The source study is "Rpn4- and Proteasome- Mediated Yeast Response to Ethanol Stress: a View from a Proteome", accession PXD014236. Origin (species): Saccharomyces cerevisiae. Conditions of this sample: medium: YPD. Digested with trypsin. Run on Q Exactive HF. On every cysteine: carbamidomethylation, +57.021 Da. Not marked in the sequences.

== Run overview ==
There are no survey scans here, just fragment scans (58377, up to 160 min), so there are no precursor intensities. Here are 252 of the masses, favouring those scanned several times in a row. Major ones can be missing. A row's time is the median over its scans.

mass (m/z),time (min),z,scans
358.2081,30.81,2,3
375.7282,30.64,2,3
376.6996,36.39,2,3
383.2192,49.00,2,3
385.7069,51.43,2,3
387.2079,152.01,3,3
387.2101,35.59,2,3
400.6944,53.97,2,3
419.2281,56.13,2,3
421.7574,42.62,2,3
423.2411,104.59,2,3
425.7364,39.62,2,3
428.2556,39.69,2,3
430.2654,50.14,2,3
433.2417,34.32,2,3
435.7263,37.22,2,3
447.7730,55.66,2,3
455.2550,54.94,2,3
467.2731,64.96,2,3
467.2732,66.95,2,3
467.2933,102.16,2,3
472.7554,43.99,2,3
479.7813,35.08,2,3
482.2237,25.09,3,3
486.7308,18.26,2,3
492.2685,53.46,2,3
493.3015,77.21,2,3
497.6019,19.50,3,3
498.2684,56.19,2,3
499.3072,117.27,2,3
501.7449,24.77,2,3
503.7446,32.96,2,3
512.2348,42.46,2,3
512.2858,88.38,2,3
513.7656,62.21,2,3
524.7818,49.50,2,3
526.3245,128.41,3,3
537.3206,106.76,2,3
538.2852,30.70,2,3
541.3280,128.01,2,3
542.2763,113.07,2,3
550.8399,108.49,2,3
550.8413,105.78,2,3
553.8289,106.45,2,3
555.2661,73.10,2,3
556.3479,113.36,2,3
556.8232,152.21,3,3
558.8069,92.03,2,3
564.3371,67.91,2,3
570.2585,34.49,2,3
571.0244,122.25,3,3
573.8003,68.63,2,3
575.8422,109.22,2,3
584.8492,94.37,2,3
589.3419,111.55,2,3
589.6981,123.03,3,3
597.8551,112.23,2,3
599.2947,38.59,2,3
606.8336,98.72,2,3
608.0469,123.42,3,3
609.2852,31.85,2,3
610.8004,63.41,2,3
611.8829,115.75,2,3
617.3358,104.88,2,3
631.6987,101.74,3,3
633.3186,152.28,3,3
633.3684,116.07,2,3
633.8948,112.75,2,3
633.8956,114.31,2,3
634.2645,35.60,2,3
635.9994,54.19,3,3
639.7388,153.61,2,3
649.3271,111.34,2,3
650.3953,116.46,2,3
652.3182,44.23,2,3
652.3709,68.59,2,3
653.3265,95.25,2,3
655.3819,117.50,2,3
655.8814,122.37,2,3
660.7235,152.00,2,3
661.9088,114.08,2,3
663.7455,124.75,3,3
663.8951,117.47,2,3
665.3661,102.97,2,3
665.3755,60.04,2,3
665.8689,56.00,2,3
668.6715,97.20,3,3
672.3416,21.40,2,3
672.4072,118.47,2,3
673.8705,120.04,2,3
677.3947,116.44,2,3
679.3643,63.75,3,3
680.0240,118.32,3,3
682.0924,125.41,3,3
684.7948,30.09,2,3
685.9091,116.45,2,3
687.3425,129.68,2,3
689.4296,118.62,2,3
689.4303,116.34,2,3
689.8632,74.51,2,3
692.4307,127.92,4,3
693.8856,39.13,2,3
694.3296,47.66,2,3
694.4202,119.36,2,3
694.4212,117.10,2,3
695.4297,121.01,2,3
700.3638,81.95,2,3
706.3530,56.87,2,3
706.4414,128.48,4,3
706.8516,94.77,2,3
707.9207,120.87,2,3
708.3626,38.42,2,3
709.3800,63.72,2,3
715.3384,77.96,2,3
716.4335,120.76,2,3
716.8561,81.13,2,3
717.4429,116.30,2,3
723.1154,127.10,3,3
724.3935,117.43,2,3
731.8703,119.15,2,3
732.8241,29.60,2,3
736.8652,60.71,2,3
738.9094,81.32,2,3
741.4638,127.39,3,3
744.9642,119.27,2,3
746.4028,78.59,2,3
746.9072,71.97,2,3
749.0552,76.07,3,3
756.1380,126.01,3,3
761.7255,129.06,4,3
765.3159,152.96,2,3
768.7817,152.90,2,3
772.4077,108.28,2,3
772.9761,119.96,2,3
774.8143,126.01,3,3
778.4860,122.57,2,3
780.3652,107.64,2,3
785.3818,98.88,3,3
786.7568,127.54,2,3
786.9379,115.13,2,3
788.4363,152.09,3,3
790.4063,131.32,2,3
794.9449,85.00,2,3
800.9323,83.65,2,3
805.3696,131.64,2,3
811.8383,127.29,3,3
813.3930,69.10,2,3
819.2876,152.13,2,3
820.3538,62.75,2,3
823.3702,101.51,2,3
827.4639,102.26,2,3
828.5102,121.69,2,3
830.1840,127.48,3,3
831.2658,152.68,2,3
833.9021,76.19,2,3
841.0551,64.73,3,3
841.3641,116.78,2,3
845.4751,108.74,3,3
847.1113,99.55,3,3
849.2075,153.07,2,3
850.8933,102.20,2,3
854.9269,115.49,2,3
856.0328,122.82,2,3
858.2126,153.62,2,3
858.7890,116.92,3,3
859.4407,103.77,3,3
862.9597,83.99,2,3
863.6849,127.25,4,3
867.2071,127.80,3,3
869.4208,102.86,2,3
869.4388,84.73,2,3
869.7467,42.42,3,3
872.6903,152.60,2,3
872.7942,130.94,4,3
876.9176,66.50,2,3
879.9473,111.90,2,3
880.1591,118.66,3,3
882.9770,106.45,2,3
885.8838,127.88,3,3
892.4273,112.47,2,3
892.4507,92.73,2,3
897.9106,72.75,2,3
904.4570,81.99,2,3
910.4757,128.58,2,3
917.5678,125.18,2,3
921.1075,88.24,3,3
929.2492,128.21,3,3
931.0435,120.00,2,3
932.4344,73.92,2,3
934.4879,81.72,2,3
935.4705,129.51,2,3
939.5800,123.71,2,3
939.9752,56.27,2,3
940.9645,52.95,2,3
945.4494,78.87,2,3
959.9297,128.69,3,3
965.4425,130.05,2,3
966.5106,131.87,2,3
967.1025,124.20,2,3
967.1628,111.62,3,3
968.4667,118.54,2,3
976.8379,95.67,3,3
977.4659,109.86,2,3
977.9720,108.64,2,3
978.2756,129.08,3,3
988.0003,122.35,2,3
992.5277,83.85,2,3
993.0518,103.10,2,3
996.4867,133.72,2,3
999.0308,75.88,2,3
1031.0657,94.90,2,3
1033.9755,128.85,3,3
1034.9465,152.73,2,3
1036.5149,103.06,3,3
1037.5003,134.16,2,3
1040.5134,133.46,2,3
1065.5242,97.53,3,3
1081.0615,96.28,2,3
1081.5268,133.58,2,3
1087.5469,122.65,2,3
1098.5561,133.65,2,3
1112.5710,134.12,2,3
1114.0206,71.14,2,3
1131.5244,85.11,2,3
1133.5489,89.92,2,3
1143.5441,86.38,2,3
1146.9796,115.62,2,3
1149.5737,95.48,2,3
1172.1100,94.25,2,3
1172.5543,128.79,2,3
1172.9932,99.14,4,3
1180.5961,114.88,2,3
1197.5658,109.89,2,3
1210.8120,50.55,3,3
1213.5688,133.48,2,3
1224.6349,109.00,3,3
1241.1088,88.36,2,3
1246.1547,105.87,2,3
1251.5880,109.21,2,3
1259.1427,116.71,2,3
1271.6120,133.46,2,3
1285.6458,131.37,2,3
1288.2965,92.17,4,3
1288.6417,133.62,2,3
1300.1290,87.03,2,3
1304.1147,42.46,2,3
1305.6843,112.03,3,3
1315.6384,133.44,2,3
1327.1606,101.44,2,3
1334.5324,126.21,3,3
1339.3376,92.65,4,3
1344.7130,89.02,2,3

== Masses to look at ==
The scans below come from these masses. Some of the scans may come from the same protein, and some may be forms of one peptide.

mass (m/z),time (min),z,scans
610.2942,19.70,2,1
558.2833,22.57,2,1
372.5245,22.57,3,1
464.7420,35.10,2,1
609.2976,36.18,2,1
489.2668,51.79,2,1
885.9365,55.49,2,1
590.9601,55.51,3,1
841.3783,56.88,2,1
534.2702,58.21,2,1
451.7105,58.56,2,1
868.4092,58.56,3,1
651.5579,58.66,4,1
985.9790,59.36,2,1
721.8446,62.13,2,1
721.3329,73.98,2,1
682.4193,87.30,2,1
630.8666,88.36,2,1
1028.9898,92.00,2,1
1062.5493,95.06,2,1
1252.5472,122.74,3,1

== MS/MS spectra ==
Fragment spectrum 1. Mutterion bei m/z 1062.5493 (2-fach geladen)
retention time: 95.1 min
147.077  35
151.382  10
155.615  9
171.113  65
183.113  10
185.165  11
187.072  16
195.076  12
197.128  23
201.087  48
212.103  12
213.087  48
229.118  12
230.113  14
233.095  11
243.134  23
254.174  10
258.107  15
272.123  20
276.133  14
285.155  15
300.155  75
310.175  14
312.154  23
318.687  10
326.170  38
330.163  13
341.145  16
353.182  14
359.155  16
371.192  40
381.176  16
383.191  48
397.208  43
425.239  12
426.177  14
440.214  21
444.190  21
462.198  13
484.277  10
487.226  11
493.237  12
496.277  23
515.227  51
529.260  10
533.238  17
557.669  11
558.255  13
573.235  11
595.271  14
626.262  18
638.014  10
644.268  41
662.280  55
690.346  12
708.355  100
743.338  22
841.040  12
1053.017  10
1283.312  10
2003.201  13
Ranking: unassigned

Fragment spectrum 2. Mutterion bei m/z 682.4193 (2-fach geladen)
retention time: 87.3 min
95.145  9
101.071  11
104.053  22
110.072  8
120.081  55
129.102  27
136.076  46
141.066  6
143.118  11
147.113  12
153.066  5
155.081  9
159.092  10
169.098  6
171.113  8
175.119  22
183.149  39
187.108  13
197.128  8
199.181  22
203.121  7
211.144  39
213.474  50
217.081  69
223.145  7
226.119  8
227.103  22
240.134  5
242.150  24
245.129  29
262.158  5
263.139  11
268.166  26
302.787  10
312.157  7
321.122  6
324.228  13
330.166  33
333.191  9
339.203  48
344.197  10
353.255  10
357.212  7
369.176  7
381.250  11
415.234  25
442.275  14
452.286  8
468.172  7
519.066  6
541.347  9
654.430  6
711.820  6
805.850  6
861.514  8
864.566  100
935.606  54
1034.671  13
Ranking:
1) SEIVAPLLVGPIR: secure, 99%
Source protein: Pumilio homology domain family member 4 (PUF4, P25339)
Peak labels: y1+ = 175.119; b2+ = 217.081; internal VAP = 268.166; b3-H2O+ = 312.157; internal PLL = 324.228; b3+ = 330.166; internal IVAP = 381.250; y4+ = 442.275; y5+ = 541.347; y6+ = 654.430; y8+ = 864.566; y9+ = 935.606; y10+ = 1034.671

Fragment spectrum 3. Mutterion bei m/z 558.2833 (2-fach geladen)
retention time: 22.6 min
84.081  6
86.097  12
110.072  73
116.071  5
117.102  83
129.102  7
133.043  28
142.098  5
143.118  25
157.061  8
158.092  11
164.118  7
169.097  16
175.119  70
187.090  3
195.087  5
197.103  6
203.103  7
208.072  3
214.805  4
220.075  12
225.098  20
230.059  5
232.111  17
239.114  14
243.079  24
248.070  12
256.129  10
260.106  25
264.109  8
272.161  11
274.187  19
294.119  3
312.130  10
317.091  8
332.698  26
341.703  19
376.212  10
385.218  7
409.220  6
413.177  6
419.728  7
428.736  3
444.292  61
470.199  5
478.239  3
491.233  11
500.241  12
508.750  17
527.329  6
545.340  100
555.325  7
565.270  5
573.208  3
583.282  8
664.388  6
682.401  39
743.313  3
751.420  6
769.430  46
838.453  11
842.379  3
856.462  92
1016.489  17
Ranking:
1) VCSSHTGLVR: secure, 99%
Source protein: Small ribosomal subunit protein uS14B (RPS29B, P41058)
Peak labels: imm. L/I = 86.097; imm. H = 110.072; imm. C(cam) = 133.043; y1-NH3+ = 158.092; y1+ = 175.119; internal SH-CO = 197.103; internal CS-CO = 220.075; internal SH = 225.098; internal CS-H2O = 230.059; a2+ = 232.111; internal HT = 239.114; internal CS = 248.070; b2+ = 260.106; internal TGL = 272.161; y2+ = 274.187; internal SSH-H2O = 294.119; internal SSH = 312.130; y6-H2O++ = 332.698; y6++ = 341.703; y7-H2O++ = 376.212; y7++ = 385.218; internal HTGL = 409.220; internal SSHT = 413.177; y8-H2O++ = 419.728; y8++ = 428.736; y4+ = 444.292; y9-NH3++ = 500.241; y9++ = 508.750; y5-H2O+ = 527.329; y5+ = 545.340; y6-H2O+ = 664.388; y6+ = 682.401; y7-H2O+ = 751.420; y7+ = 769.430; y8-H2O+ = 838.453; b8+ = 842.379; y8+ = 856.462; y9+ = 1016.489

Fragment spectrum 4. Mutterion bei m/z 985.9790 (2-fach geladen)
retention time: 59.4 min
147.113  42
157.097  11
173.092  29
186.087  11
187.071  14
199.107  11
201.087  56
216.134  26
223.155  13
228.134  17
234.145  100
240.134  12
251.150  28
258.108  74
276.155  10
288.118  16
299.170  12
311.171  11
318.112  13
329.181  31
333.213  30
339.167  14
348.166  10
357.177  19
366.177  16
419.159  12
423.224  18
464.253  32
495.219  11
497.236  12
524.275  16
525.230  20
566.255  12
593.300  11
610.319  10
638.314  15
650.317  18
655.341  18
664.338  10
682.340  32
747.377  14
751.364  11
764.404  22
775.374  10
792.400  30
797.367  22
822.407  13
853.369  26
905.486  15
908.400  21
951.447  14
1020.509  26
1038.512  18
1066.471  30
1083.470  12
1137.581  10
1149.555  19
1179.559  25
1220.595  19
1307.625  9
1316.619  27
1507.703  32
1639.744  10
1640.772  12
Ranking:
1) AEGVANLHLDEATGEMVSK: secure, 99%
Source protein: Lysine--tRNA ligase, cytoplasmic (KRS1, P15180)
Peak labels: y1+ = 147.113; internal GV = 157.097; a2+ = 173.092; internal AN = 186.087; internal EG = 187.071; b2+ = 201.087; y2-H2O+ = 216.134; internal LH-CO = 223.155; internal NL = 228.134; y2+ = 234.145; internal LH = 251.150; b3+ = 258.108; internal TGE = 288.118; internal ANL = 299.170; internal GEM = 318.112; a4+ = 329.181; y3+ = 333.213; b4-H2O+ = 339.167; b4+ = 357.177; internal HLD = 366.177; internal TGEM = 419.159; y4+ = 464.253; internal HLDE = 495.219; b6-NH3+ = 525.230; y5+ = 593.300; b7-NH3+ = 638.314; y6+ = 650.317; b7+ = 655.341; y7+ = 751.364; a8+ = 764.404; b8-NH3+ = 775.374; b8+ = 792.400; y8+ = 822.407; b9+ = 905.486; y9+ = 951.447; b10+ = 1020.509; y10+ = 1066.471; b11+ = 1149.555; y11+ = 1179.559; b12+ = 1220.595; y12+ = 1316.619; b15+ = 1507.703

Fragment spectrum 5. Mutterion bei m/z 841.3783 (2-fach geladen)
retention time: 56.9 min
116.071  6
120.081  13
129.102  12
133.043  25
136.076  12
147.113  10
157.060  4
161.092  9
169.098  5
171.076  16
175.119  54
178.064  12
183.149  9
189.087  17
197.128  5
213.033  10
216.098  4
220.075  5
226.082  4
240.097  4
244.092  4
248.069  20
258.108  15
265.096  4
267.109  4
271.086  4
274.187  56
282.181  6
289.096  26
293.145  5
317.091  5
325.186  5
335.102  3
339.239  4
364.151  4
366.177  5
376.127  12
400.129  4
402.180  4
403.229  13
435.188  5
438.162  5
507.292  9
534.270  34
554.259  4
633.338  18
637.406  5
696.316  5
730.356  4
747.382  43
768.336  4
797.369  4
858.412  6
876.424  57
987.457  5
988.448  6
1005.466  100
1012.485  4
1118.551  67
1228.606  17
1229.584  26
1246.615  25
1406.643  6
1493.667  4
Ranking:
1) TSSCQLEENVMEVR: secure, 99%
Source protein: Nucleolar GTP-binding protein 1 (NOG1, Q02892)
Peak labels: imm. C(cam) = 133.043; a2+ = 161.092; b2-H2O+ = 171.076; y1+ = 175.119; b2+ = 189.087; internal EN-CO = 216.098; internal SC-CO = 220.075; internal EN-H2O = 226.082; internal EN = 244.092; internal SC = 248.069; b3-H2O+ = 258.108; y2+ = 274.187; internal CQ = 289.096; internal SSC-H2O = 317.091; internal SSC = 335.102; internal SCQ = 376.127; internal CQL = 402.180; y3+ = 403.229; y4+ = 534.270; y5+ = 633.338; y6-NH3+ = 730.356; y6+ = 747.382; y7-H2O+ = 858.412; y7+ = 876.424; y8-H2O+ = 987.457; y8-NH3+ = 988.448; y8+ = 1005.466; y9+ = 1118.551; y10-H2O+ = 1228.606; y10-NH3+ = 1229.584; y10+ = 1246.615; y11+ = 1406.643; y12+ = 1493.667

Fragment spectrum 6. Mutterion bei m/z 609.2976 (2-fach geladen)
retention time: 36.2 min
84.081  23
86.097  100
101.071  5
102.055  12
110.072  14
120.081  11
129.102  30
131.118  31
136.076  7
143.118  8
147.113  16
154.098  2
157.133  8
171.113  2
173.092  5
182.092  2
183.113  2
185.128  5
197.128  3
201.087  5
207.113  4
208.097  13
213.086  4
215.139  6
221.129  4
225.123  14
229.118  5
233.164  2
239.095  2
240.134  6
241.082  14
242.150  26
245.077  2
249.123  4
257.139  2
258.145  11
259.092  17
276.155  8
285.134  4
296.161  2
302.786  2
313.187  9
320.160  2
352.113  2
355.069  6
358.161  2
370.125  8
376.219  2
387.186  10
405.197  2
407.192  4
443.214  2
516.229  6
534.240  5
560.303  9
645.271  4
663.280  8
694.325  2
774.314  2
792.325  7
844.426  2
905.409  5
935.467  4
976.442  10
Ranking:
1) LQALEEEEEK: secure, 99%
Source protein: Nucleolar GTP-binding protein 1 (NOG1, Q02892)
Peak labels: imm. K-NH3 = 84.081; imm. L/I = 86.097; imm. Q = 101.071; imm. E = 102.055; y1-H2O+ = 129.102; y1+ = 147.113; internal AL-CO = 157.133; internal AL = 185.128; b2-NH3+ = 225.123; internal EE-H2O = 241.082; b2+ = 242.150; y2-H2O+ = 258.145; internal EE = 259.092; y2+ = 276.155; b3-NH3+ = 296.161; b3+ = 313.187; y3-H2O+ = 387.186; y3+ = 405.197; internal ALEE = 443.214; y4-H2O+ = 516.229; y4+ = 534.240; y5-H2O+ = 645.271; y5+ = 663.280; y6-H2O+ = 774.314; y6+ = 792.325; y7+ = 905.409; y8+ = 976.442

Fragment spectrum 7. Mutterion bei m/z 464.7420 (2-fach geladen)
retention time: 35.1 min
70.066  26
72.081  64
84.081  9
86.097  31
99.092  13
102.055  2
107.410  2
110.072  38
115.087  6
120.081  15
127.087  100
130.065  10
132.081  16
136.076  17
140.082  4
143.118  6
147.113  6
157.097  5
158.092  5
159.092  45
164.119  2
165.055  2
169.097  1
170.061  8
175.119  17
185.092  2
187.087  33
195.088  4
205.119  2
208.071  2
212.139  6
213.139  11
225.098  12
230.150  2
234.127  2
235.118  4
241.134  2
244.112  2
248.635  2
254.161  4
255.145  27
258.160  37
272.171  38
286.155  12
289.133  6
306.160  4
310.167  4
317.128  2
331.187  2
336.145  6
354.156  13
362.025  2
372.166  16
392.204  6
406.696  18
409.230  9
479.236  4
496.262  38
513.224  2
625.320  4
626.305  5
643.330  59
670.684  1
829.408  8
Ranking:
1) VWFSHPR: secure, 99%
Source protein: Small ribosomal subunit protein uS14B (RPS29B, P41058) (or a close relative)
Peak labels: imm. P = 70.066; imm. V = 72.081; imm. H = 110.072; imm. F = 120.081; y1-NH3+ = 158.092; imm. W = 159.092; y1+ = 175.119; internal SH = 225.098; internal HP = 235.118; y4++ = 248.635; y2-H2O+ = 254.161; y2-NH3+ = 255.145; a2+ = 258.160; y2+ = 272.171; b2+ = 286.155; internal FSH-H2O = 354.156; internal FSH = 372.166; y3-NH3+ = 392.204; y6-NH3++ = 406.696; y3+ = 409.230; y4-NH3+ = 479.236; y4+ = 496.262; y5-H2O+ = 625.320; y5-NH3+ = 626.305; y5+ = 643.330; y6+ = 829.408

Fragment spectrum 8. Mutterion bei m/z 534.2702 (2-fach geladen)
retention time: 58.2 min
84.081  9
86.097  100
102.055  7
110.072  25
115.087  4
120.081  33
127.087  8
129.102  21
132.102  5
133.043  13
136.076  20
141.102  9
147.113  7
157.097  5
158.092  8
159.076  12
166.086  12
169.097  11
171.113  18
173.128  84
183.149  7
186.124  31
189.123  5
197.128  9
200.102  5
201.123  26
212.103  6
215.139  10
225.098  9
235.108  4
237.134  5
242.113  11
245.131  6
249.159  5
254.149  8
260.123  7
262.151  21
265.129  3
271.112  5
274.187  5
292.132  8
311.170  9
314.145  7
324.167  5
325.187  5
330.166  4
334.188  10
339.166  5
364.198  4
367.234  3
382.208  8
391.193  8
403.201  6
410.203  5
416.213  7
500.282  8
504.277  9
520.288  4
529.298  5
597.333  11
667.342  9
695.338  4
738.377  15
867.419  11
Ranking:
1) SLEAYLESR: secure, 99%
Source protein: Mitochondrial acidic protein MAM33 (MAM33, P40513)
Peak labels: imm. L/I = 86.097; imm. E = 102.055; imm. Y = 136.076; y1-NH3+ = 158.092; a2+ = 173.128; b2+ = 201.123; internal AY = 235.108; y2+ = 262.151; b3+ = 330.166; y3+ = 391.193; y4+ = 504.277; y5+ = 667.342; y6+ = 738.377; y7+ = 867.419

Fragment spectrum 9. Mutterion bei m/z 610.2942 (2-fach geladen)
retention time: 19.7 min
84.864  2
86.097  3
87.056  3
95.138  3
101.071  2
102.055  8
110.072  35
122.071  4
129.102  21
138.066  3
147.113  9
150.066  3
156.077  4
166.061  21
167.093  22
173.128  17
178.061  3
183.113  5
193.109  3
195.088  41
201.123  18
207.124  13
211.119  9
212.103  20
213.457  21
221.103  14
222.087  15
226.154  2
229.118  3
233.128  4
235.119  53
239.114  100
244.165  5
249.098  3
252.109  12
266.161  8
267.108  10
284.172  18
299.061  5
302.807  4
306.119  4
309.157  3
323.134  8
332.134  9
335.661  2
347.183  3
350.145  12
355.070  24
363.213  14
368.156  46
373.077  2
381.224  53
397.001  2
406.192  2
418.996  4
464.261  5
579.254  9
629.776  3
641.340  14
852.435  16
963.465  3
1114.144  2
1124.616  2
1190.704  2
Ranking:
1) THEPNPYPHK: secure, 99%
Source protein: Lysine--tRNA ligase, cytoplasmic (KRS1, P15180)
Peak labels: imm. N = 87.056; imm. E = 102.055; imm. H = 110.072; y1-H2O+ = 129.102; y1+ = 147.113; internal PH-CO = 207.124; a2+ = 211.119; internal PN = 212.103; b2-H2O+ = 221.103; internal PH = 235.119; b2+ = 239.114; internal HE-H2O = 249.098; y2-H2O+ = 266.161; internal HE = 267.108; y2+ = 284.172; internal PNP = 309.157; b3-H2O+ = 350.145; y3-H2O+ = 363.213; b3+ = 368.156; y3+ = 381.224; b5+ = 579.254; y5+ = 641.340; y7+ = 852.435; y8-H2O+ = 963.465

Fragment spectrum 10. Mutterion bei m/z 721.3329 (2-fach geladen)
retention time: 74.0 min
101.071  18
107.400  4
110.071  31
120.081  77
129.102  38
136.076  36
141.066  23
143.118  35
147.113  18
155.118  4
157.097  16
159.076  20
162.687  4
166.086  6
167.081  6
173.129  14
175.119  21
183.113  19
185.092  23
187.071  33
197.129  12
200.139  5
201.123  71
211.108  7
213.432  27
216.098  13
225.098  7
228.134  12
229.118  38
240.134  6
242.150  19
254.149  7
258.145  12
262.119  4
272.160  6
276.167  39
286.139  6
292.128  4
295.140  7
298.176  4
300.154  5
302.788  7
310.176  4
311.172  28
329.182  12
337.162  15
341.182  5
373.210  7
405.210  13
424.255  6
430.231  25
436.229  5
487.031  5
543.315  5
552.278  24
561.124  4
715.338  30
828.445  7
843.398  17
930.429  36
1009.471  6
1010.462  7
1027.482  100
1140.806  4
Ranking:
1) ADLDPSQYFETR: secure, 99%
Source protein: Lysine--tRNA ligase, cytoplasmic (KRS1, P15180)
Peak labels: imm. Q = 101.071; imm. F = 120.081; imm. Y = 136.076; internal PS-CO = 157.097; a2+ = 159.076; internal PS-H2O = 167.081; y1+ = 175.119; internal PS = 185.092; b2+ = 187.071; internal DL-CO = 201.123; internal SQ = 216.098; internal DL = 229.118; a3+ = 272.160; y2+ = 276.167; internal QY = 292.128; b3+ = 300.154; y3+ = 405.210; y4+ = 552.278; y5+ = 715.338; y6+ = 843.398; y7+ = 930.429; y8-H2O+ = 1009.471; y8-NH3+ = 1010.462; y8+ = 1027.482

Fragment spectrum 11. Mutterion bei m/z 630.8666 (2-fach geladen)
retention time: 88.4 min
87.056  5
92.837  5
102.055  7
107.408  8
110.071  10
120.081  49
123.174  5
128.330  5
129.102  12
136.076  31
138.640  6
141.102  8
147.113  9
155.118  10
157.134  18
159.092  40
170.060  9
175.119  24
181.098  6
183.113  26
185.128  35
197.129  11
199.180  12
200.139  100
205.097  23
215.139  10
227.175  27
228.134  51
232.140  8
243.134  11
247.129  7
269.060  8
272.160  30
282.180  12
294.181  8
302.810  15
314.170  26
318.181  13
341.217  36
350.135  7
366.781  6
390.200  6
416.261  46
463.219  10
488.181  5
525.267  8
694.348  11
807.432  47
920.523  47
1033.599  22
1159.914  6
Ranking:
1) NLIILYDAIGR: secure, 99%
Source protein: Importin subunit beta-2 (KAP104, P38217)
Peak labels: a1+ = 87.056; imm. Y = 136.076; internal AI-CO = 157.134; y1+ = 175.119; internal AI = 185.128; internal LI-CO = 199.180; a2+ = 200.139; internal LI = 227.175; b2+ = 228.134; y2+ = 232.140; b3+ = 341.217; internal YDA = 350.135; y4+ = 416.261; internal LYDA = 463.219; y6+ = 694.348; y7+ = 807.432; y8+ = 920.523; y9+ = 1033.599

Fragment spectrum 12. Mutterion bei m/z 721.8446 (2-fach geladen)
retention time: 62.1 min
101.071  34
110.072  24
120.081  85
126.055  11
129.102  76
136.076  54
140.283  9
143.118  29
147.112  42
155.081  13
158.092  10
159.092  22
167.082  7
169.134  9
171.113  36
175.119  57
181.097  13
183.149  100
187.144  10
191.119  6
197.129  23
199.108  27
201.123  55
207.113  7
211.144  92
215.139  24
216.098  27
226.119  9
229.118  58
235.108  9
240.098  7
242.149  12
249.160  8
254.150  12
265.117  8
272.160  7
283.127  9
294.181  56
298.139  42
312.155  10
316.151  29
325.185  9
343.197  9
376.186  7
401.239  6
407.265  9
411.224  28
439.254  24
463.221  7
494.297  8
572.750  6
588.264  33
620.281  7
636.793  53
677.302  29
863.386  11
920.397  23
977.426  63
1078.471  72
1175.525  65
Ranking:
1) GLPPTGGWGCGIDR: secure, 99%
Source protein: Lysine--tRNA ligase, cytoplasmic (KRS1, P15180)
Peak labels: a2+ = 143.118; y1-NH3+ = 158.092; imm. W = 159.092; b2+ = 171.113; y1+ = 175.119; internal TGG = 216.098; y11++ = 588.264; y5+ = 620.281; y12++ = 636.793; y6+ = 677.302; y7+ = 863.386; y8+ = 920.397; y9+ = 977.426; y10+ = 1078.471; y11+ = 1175.525

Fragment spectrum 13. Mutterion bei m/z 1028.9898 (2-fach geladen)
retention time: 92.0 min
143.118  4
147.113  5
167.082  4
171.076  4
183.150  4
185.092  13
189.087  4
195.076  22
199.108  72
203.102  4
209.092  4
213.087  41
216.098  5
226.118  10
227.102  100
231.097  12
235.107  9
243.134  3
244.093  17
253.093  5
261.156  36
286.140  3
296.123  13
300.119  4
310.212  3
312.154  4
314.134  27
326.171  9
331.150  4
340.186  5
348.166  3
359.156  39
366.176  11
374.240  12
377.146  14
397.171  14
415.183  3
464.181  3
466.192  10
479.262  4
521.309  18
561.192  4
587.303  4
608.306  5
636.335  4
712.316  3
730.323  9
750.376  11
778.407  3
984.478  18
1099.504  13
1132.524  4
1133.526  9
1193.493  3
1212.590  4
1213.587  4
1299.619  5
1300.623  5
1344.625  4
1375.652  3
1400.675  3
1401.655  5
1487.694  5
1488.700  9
Ranking:
1) ETLPESTSLDSFNDFLNK: secure, 99%
Source protein: Mitochondrial acidic protein MAM33 (MAM33, P40513)
Peak labels: y1+ = 147.113; a2+ = 203.102; b2-H2O+ = 213.087; b2+ = 231.097; y2+ = 261.156; internal PES-H2O = 296.123; internal PES = 314.134; b3-H2O+ = 326.171; internal LPE = 340.186; y3+ = 374.240; internal FND = 377.146; internal PEST = 415.183; y4+ = 521.309; y5+ = 636.335; y6+ = 750.376; y8+ = 984.478; y9+ = 1099.504; y10+ = 1212.590; y10+ M+1 = 1213.587; y11+ = 1299.619; y11+ M+1 = 1300.623; y12+ = 1400.675; y13+ = 1487.694; y13+ M+1 = 1488.700

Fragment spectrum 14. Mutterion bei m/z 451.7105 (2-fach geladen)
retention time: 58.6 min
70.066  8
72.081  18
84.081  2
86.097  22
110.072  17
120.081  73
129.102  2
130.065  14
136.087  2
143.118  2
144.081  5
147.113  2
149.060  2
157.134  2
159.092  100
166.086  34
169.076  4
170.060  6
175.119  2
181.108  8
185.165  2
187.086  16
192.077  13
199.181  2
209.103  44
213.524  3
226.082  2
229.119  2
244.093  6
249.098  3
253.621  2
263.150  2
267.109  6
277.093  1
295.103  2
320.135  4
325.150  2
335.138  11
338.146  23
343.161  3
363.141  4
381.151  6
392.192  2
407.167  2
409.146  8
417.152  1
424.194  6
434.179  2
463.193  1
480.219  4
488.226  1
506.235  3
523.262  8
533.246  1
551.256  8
Ranking:
1) AHENVWF: probable, 85%
Source protein: Small ribosomal subunit protein uS14B (RPS29B, P41058) (or a close relative)
Peak labels: imm. V = 72.081; imm. H = 110.072; imm. F = 120.081; imm. W = 159.092; y1+ = 166.086; a2+ = 181.108; b2+ = 209.103; internal EN-H2O = 226.082; internal EN = 244.093; internal HE-H2O = 249.098; internal HE = 267.109; b3-H2O+ = 320.135; internal ENV-H2O = 325.150; b3+ = 338.146; internal ENV = 343.161; internal HEN-H2O = 363.141; internal HEN = 381.151; b4-H2O+ = 434.179; internal HENV = 480.219; a5+ = 523.262; b5-H2O+ = 533.246; b5+ = 551.256

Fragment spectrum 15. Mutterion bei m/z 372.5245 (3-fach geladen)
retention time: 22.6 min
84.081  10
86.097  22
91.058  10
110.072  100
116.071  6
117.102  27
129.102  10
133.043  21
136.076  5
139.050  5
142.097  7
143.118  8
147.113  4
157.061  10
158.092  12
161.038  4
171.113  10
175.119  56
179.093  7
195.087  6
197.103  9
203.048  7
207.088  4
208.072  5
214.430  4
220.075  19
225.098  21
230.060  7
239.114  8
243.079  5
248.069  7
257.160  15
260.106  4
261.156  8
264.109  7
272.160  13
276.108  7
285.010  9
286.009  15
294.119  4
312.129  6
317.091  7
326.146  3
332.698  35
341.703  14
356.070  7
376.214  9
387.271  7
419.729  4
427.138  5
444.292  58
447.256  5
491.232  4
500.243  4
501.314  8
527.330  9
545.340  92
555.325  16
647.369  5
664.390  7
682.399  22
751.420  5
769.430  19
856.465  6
The same neutral mass as scan 3, at another charge and at about the same time. Shared peaks include that scan's b2+, y1+, y4+, y5+, y6+, y6++, y7+ and y8+.
Ranking:
1) VCSSHTGLVR: secure, 99%
Source protein: Small ribosomal subunit protein uS14B (RPS29B, P41058)
Peak labels: imm. L/I = 86.097; imm. H = 110.072; imm. C(cam) = 133.043; internal GL-CO = 143.118; y1-NH3+ = 158.092; internal GL = 171.113; y1+ = 175.119; internal SH-CO = 197.103; internal SH-H2O = 207.088; internal CS-CO = 220.075; internal SH = 225.098; internal CS-H2O = 230.060; internal HT = 239.114; internal CS = 248.069; y2-NH3+ = 257.160; b2+ = 260.106; internal TGL = 272.160; internal SSH-H2O = 294.119; internal SSH = 312.129; internal SHT = 326.146; y6-H2O++ = 332.698; y6++ = 341.703; y7-H2O++ = 376.214; y3+ = 387.271; y8-H2O++ = 419.729; y4+ = 444.292; y5-H2O+ = 527.330; y5+ = 545.340; y6-H2O+ = 664.390; y6+ = 682.399; y7-H2O+ = 751.420; y7+ = 769.430; y8+ = 856.465

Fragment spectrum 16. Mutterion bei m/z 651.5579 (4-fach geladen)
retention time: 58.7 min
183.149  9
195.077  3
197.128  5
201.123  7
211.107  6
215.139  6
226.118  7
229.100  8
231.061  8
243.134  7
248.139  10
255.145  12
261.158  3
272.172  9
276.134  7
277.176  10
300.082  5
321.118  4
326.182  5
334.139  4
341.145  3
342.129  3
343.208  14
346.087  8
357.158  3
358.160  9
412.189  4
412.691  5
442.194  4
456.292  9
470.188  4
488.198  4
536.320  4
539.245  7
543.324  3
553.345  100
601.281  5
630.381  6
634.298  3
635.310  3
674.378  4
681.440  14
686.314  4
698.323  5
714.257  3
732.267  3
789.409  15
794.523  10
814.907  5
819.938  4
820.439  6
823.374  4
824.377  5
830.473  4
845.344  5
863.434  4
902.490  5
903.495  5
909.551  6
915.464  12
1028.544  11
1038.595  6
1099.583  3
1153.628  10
Ranking:
1) EASNDDDAFLEDKDEDIKPIAPR: probable, 90%
Source protein: Importin subunit beta-2 (KAP104, P38217)
Peak labels: internal LE-CO = 215.139; internal DD = 231.061; internal LE = 243.134; y2-NH3+ = 255.145; internal FL = 261.158; y2+ = 272.172; y5++ = 277.176; y3-NH3+ = 326.182; internal DAF = 334.139; y3+ = 343.208; internal DDD = 346.087; internal LED = 358.160; y4+ = 456.292; internal EDKD = 488.198; y5-NH3+ = 536.320; y5+ = 553.345; y6+ = 681.440; y7+ = 794.523; y14++ = 819.938; y14++ M+1 = 820.439; y8+ = 909.551; y9+ = 1038.595; y10+ = 1153.628

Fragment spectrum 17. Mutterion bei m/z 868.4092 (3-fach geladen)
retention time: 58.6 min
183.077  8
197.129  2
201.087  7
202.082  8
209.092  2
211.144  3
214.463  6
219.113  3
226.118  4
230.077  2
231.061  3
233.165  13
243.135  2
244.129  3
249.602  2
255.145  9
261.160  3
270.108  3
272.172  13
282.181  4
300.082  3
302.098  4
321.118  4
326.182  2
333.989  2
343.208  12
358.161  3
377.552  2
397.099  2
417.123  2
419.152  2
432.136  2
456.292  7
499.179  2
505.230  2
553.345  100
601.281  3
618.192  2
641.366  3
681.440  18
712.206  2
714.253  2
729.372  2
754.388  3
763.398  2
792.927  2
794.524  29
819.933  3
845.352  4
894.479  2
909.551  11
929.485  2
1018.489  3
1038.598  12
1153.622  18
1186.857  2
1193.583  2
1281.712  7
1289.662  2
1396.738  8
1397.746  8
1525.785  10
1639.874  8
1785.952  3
Same neutral mass as scan 16, at another charge and at about the same time. Shared peaks include scan 16's y4+, y5+, y6+, y7+, y8+, y9+, y10+ and y14++.
Ranking:
1) EASNDDDAFLEDKDEDIKPIAPR: secure, 99%
Source protein: Importin subunit beta-2 (KAP104, P38217)
Peak labels: b2-H2O+ = 183.077; b2+ = 201.087; internal SN = 202.082; internal PI = 211.144; internal AF = 219.113; internal ND = 230.077; internal DD = 231.061; internal FL-CO = 233.165; internal LE = 243.135; internal DK = 244.129; y2-NH3+ = 255.145; internal FL = 261.160; b3-H2O+ = 270.108; y2+ = 272.172; internal PIA = 282.181; internal DDA = 302.098; y3-NH3+ = 326.182; y3+ = 343.208; internal LED = 358.161; internal DDDA = 417.123; internal SNDD = 432.136; y4+ = 456.292; b5-H2O+ = 499.179; internal FLED = 505.230; y5+ = 553.345; y11++ = 641.366; y6+ = 681.440; y13-H2O++ = 754.388; y13++ = 763.398; y7+ = 794.524; y14++ = 819.933; y8+ = 909.551; y9+ = 1038.598; y10+ = 1153.622; y11+ = 1281.712; y12+ = 1396.738; y12+ M+1 = 1397.746; y13+ = 1525.785; y15+ = 1785.952

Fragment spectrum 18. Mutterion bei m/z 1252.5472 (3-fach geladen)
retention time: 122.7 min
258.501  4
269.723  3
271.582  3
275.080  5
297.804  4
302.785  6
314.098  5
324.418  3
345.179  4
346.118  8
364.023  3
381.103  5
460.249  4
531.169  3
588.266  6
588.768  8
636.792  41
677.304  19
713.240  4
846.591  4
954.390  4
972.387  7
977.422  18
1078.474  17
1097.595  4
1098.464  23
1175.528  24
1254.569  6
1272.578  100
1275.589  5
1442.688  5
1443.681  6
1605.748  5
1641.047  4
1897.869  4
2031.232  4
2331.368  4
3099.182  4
Relative to scan 12, the neutral mass is about 2312.95 Da heavier. Shared peaks include that scan's y6+, y9+, y10+, y11+, y11++ and y12++.
Ranking:
1) DQGDDEAQLVDETFCNALEYGLPPTGGWGCGIDR: probable, 90%
Source protein: Lysine--tRNA ligase, cytoplasmic (KRS1, P15180)
Peak labels: internal CN = 275.080; internal CNA = 346.118; y4+ = 460.249; b5+ = 531.169; y11++ = 588.266; y11++ M+1 = 588.768; y12++ = 636.792; y6+ = 677.304; b7-H2O+ = 713.240; b9-H2O+ = 954.390; b9+ = 972.387; y9+ = 977.422; y10+ = 1078.474; y11+ = 1175.528; y12-H2O+ = 1254.569; y12+ = 1272.578; y14+ = 1442.688; y14+ M+1 = 1443.681; y15+ = 1605.748

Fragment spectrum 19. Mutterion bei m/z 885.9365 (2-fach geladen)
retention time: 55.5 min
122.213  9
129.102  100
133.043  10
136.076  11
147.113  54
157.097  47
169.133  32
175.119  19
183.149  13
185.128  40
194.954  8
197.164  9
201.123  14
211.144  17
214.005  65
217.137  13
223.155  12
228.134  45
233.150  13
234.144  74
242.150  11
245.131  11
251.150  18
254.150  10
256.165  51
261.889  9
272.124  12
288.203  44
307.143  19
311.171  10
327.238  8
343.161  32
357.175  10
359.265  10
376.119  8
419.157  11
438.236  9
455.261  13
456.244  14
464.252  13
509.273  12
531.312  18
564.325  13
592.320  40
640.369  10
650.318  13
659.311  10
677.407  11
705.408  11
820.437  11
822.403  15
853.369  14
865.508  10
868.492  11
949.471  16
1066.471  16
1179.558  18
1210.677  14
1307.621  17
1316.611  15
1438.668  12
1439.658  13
Relative to scan 4, the neutral mass is about 200.09 Da lighter. Recurring here: that scan's y1+, y2+, y4+, y6+, y8+, y10+, y11+ and y12+. Shifted by that mass: scan 4's b4+ to 157.097 (b2+ here), b7+ to 455.261 (b5+ here), b8+ to 592.320 (b6+ here), b9+ to 705.408 (b7+ here), b10+ to 820.437 (b8+ here).
Ranking:
1) GVANLHLDEATGEMVSK: secure, 99%
Source protein: Lysine--tRNA ligase, cytoplasmic (KRS1, P15180)
Peak labels: a2+ = 129.102; y1+ = 147.113; b2+ = 157.097; internal LH-CO = 223.155; b3+ = 228.134; y2+ = 234.144; internal LH = 251.150; internal TGEM = 419.157; b5-NH3+ = 438.236; b5+ = 455.261; y4+ = 464.252; a6+ = 564.325; b6+ = 592.320; y6+ = 650.318; a7+ = 677.407; b7+ = 705.408; b8+ = 820.437; y8+ = 822.403; b9+ = 949.471; y10+ = 1066.471; y11+ = 1179.558; b13+ = 1307.621; y12+ = 1316.611; b14+ = 1438.668

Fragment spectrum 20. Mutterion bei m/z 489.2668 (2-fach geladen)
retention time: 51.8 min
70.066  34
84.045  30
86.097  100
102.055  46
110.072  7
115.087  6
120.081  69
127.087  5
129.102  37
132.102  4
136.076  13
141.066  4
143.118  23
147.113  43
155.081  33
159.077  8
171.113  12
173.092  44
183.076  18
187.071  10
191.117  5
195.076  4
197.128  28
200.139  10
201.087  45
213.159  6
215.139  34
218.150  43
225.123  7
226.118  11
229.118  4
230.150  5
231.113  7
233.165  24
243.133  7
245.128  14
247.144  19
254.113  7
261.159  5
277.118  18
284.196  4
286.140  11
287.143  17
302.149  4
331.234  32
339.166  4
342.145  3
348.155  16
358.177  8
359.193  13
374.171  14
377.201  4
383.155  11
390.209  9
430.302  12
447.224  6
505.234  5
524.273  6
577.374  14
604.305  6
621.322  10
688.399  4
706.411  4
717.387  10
Ranking:
1) EAAEFVLAK: secure, 99%
Source protein: 26S proteasome regulatory subunit RPN7 (RPN7, Q06103)
Peak labels: imm. E-H2O = 84.045; imm. L/I = 86.097; a1+ = 102.055; imm. F = 120.081; y1-H2O+ = 129.102; y1+ = 147.113; a2+ = 173.092; b2-H2O+ = 183.076; y2-H2O+ = 200.139; b2+ = 201.087; internal VL = 213.159; y2+ = 218.150; internal FV = 247.144; b3-H2O+ = 254.113; internal EF = 277.118; internal VLA = 284.196; y3+ = 331.234; internal AEF = 348.155; b4-H2O+ = 383.155; y4+ = 430.302; internal AEFV = 447.224; y5+ = 577.374; y6-H2O+ = 688.399; y6+ = 706.411

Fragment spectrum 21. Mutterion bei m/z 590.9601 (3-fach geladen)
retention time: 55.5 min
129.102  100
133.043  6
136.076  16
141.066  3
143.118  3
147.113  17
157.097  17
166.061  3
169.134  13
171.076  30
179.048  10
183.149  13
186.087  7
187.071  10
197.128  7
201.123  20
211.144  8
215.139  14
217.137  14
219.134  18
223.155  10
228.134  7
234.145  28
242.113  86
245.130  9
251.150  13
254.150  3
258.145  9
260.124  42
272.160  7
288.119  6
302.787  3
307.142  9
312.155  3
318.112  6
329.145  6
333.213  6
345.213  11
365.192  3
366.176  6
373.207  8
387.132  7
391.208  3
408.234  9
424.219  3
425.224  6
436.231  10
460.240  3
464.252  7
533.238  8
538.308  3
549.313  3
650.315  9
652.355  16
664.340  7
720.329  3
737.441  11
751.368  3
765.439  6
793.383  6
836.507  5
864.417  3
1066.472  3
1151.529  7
The same neutral mass as scan 19, at another charge and at about the same time. The peaks in common include that scan's b2+, b3+, y1+, y2+, y4+, y6+ and y10+.
Ranking:
1) GVANLHLDEATGEMVSK: secure, 99%
Source protein: Lysine--tRNA ligase, cytoplasmic (KRS1, P15180)
Peak labels: a2+ = 129.102; y1+ = 147.113; b2+ = 157.097; b3+ = 228.134; y2+ = 234.145; internal TGE = 288.119; internal GEM = 318.112; y3+ = 333.213; internal NLH = 365.192; internal HLD = 366.176; internal ANLH = 436.231; y4+ = 464.252; y6+ = 650.315; y7+ = 751.368; y10+ = 1066.472

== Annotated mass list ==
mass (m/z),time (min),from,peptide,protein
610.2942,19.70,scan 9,THEPNPYPHK,KRS1
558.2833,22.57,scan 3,VCSSHTGLVR,RPS29B
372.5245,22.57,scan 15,VCSSHTGLVR,RPS29B
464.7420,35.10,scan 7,VWFSHPR,RPS29B (or a close relative)
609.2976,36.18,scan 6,LQALEEEEEK,NOG1
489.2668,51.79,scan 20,EAAEFVLAK,RPN7
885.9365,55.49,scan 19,GVANLHLDEATGEMVSK,KRS1
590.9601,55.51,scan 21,GVANLHLDEATGEMVSK,KRS1
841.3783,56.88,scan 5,TSSCQLEENVMEVR,NOG1
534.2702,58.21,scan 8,SLEAYLESR,MAM33
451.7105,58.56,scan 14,AHENVWF,RPS29B (or a close relative)
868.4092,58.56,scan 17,EASNDDDAFLEDKDEDIKPIAPR,KAP104
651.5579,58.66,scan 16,EASNDDDAFLEDKDEDIKPIAPR,KAP104
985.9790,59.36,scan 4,AEGVANLHLDEATGEMVSK,KRS1
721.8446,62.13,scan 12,GLPPTGGWGCGIDR,KRS1
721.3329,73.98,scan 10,ADLDPSQYFETR,KRS1
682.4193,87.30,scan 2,SEIVAPLLVGPIR,PUF4
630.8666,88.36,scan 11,NLIILYDAIGR,KAP104
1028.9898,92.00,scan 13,ETLPESTSLDSFNDFLNK,MAM33
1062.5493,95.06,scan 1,no label,-
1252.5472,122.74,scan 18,DQGDDEAQLVDETFCNALEYGLPPTGGWGCGIDR,KRS1

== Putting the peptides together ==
- Scans 3, 7, 14 and 15: 3 peptides of Small ribosomal subunit protein uS14B (RPS29B, P41058). These scans cover residues 2-12 and 23-32 of its 56 residues. 2 of the peptides could also come from a close relative.
- Scans 4, 9, 10, 12, 18, 19 and 21: 6 peptides of Lysine--tRNA ligase, cytoplasmic (KRS1, P15180). These scans cover residues 11-29, 66-77, 87-96 and 523-556 of its 591 residues.
- Scans 5 and 6: 2 peptides of Nucleolar GTP-binding protein 1 (NOG1, Q02892). These scans cover residues 319-332 and 453-462 of its 647 residues.
- Scans 8 and 13: 2 peptides of Mitochondrial acidic protein MAM33 (MAM33, P40513). These scans cover residues 66-83 and 224-232 of its 266 residues.
- Scans 11, 16 and 17: 2 peptides of Importin subunit beta-2 (KAP104, P38217). These scans cover residues 341-363 and 562-572 of its 918 residues.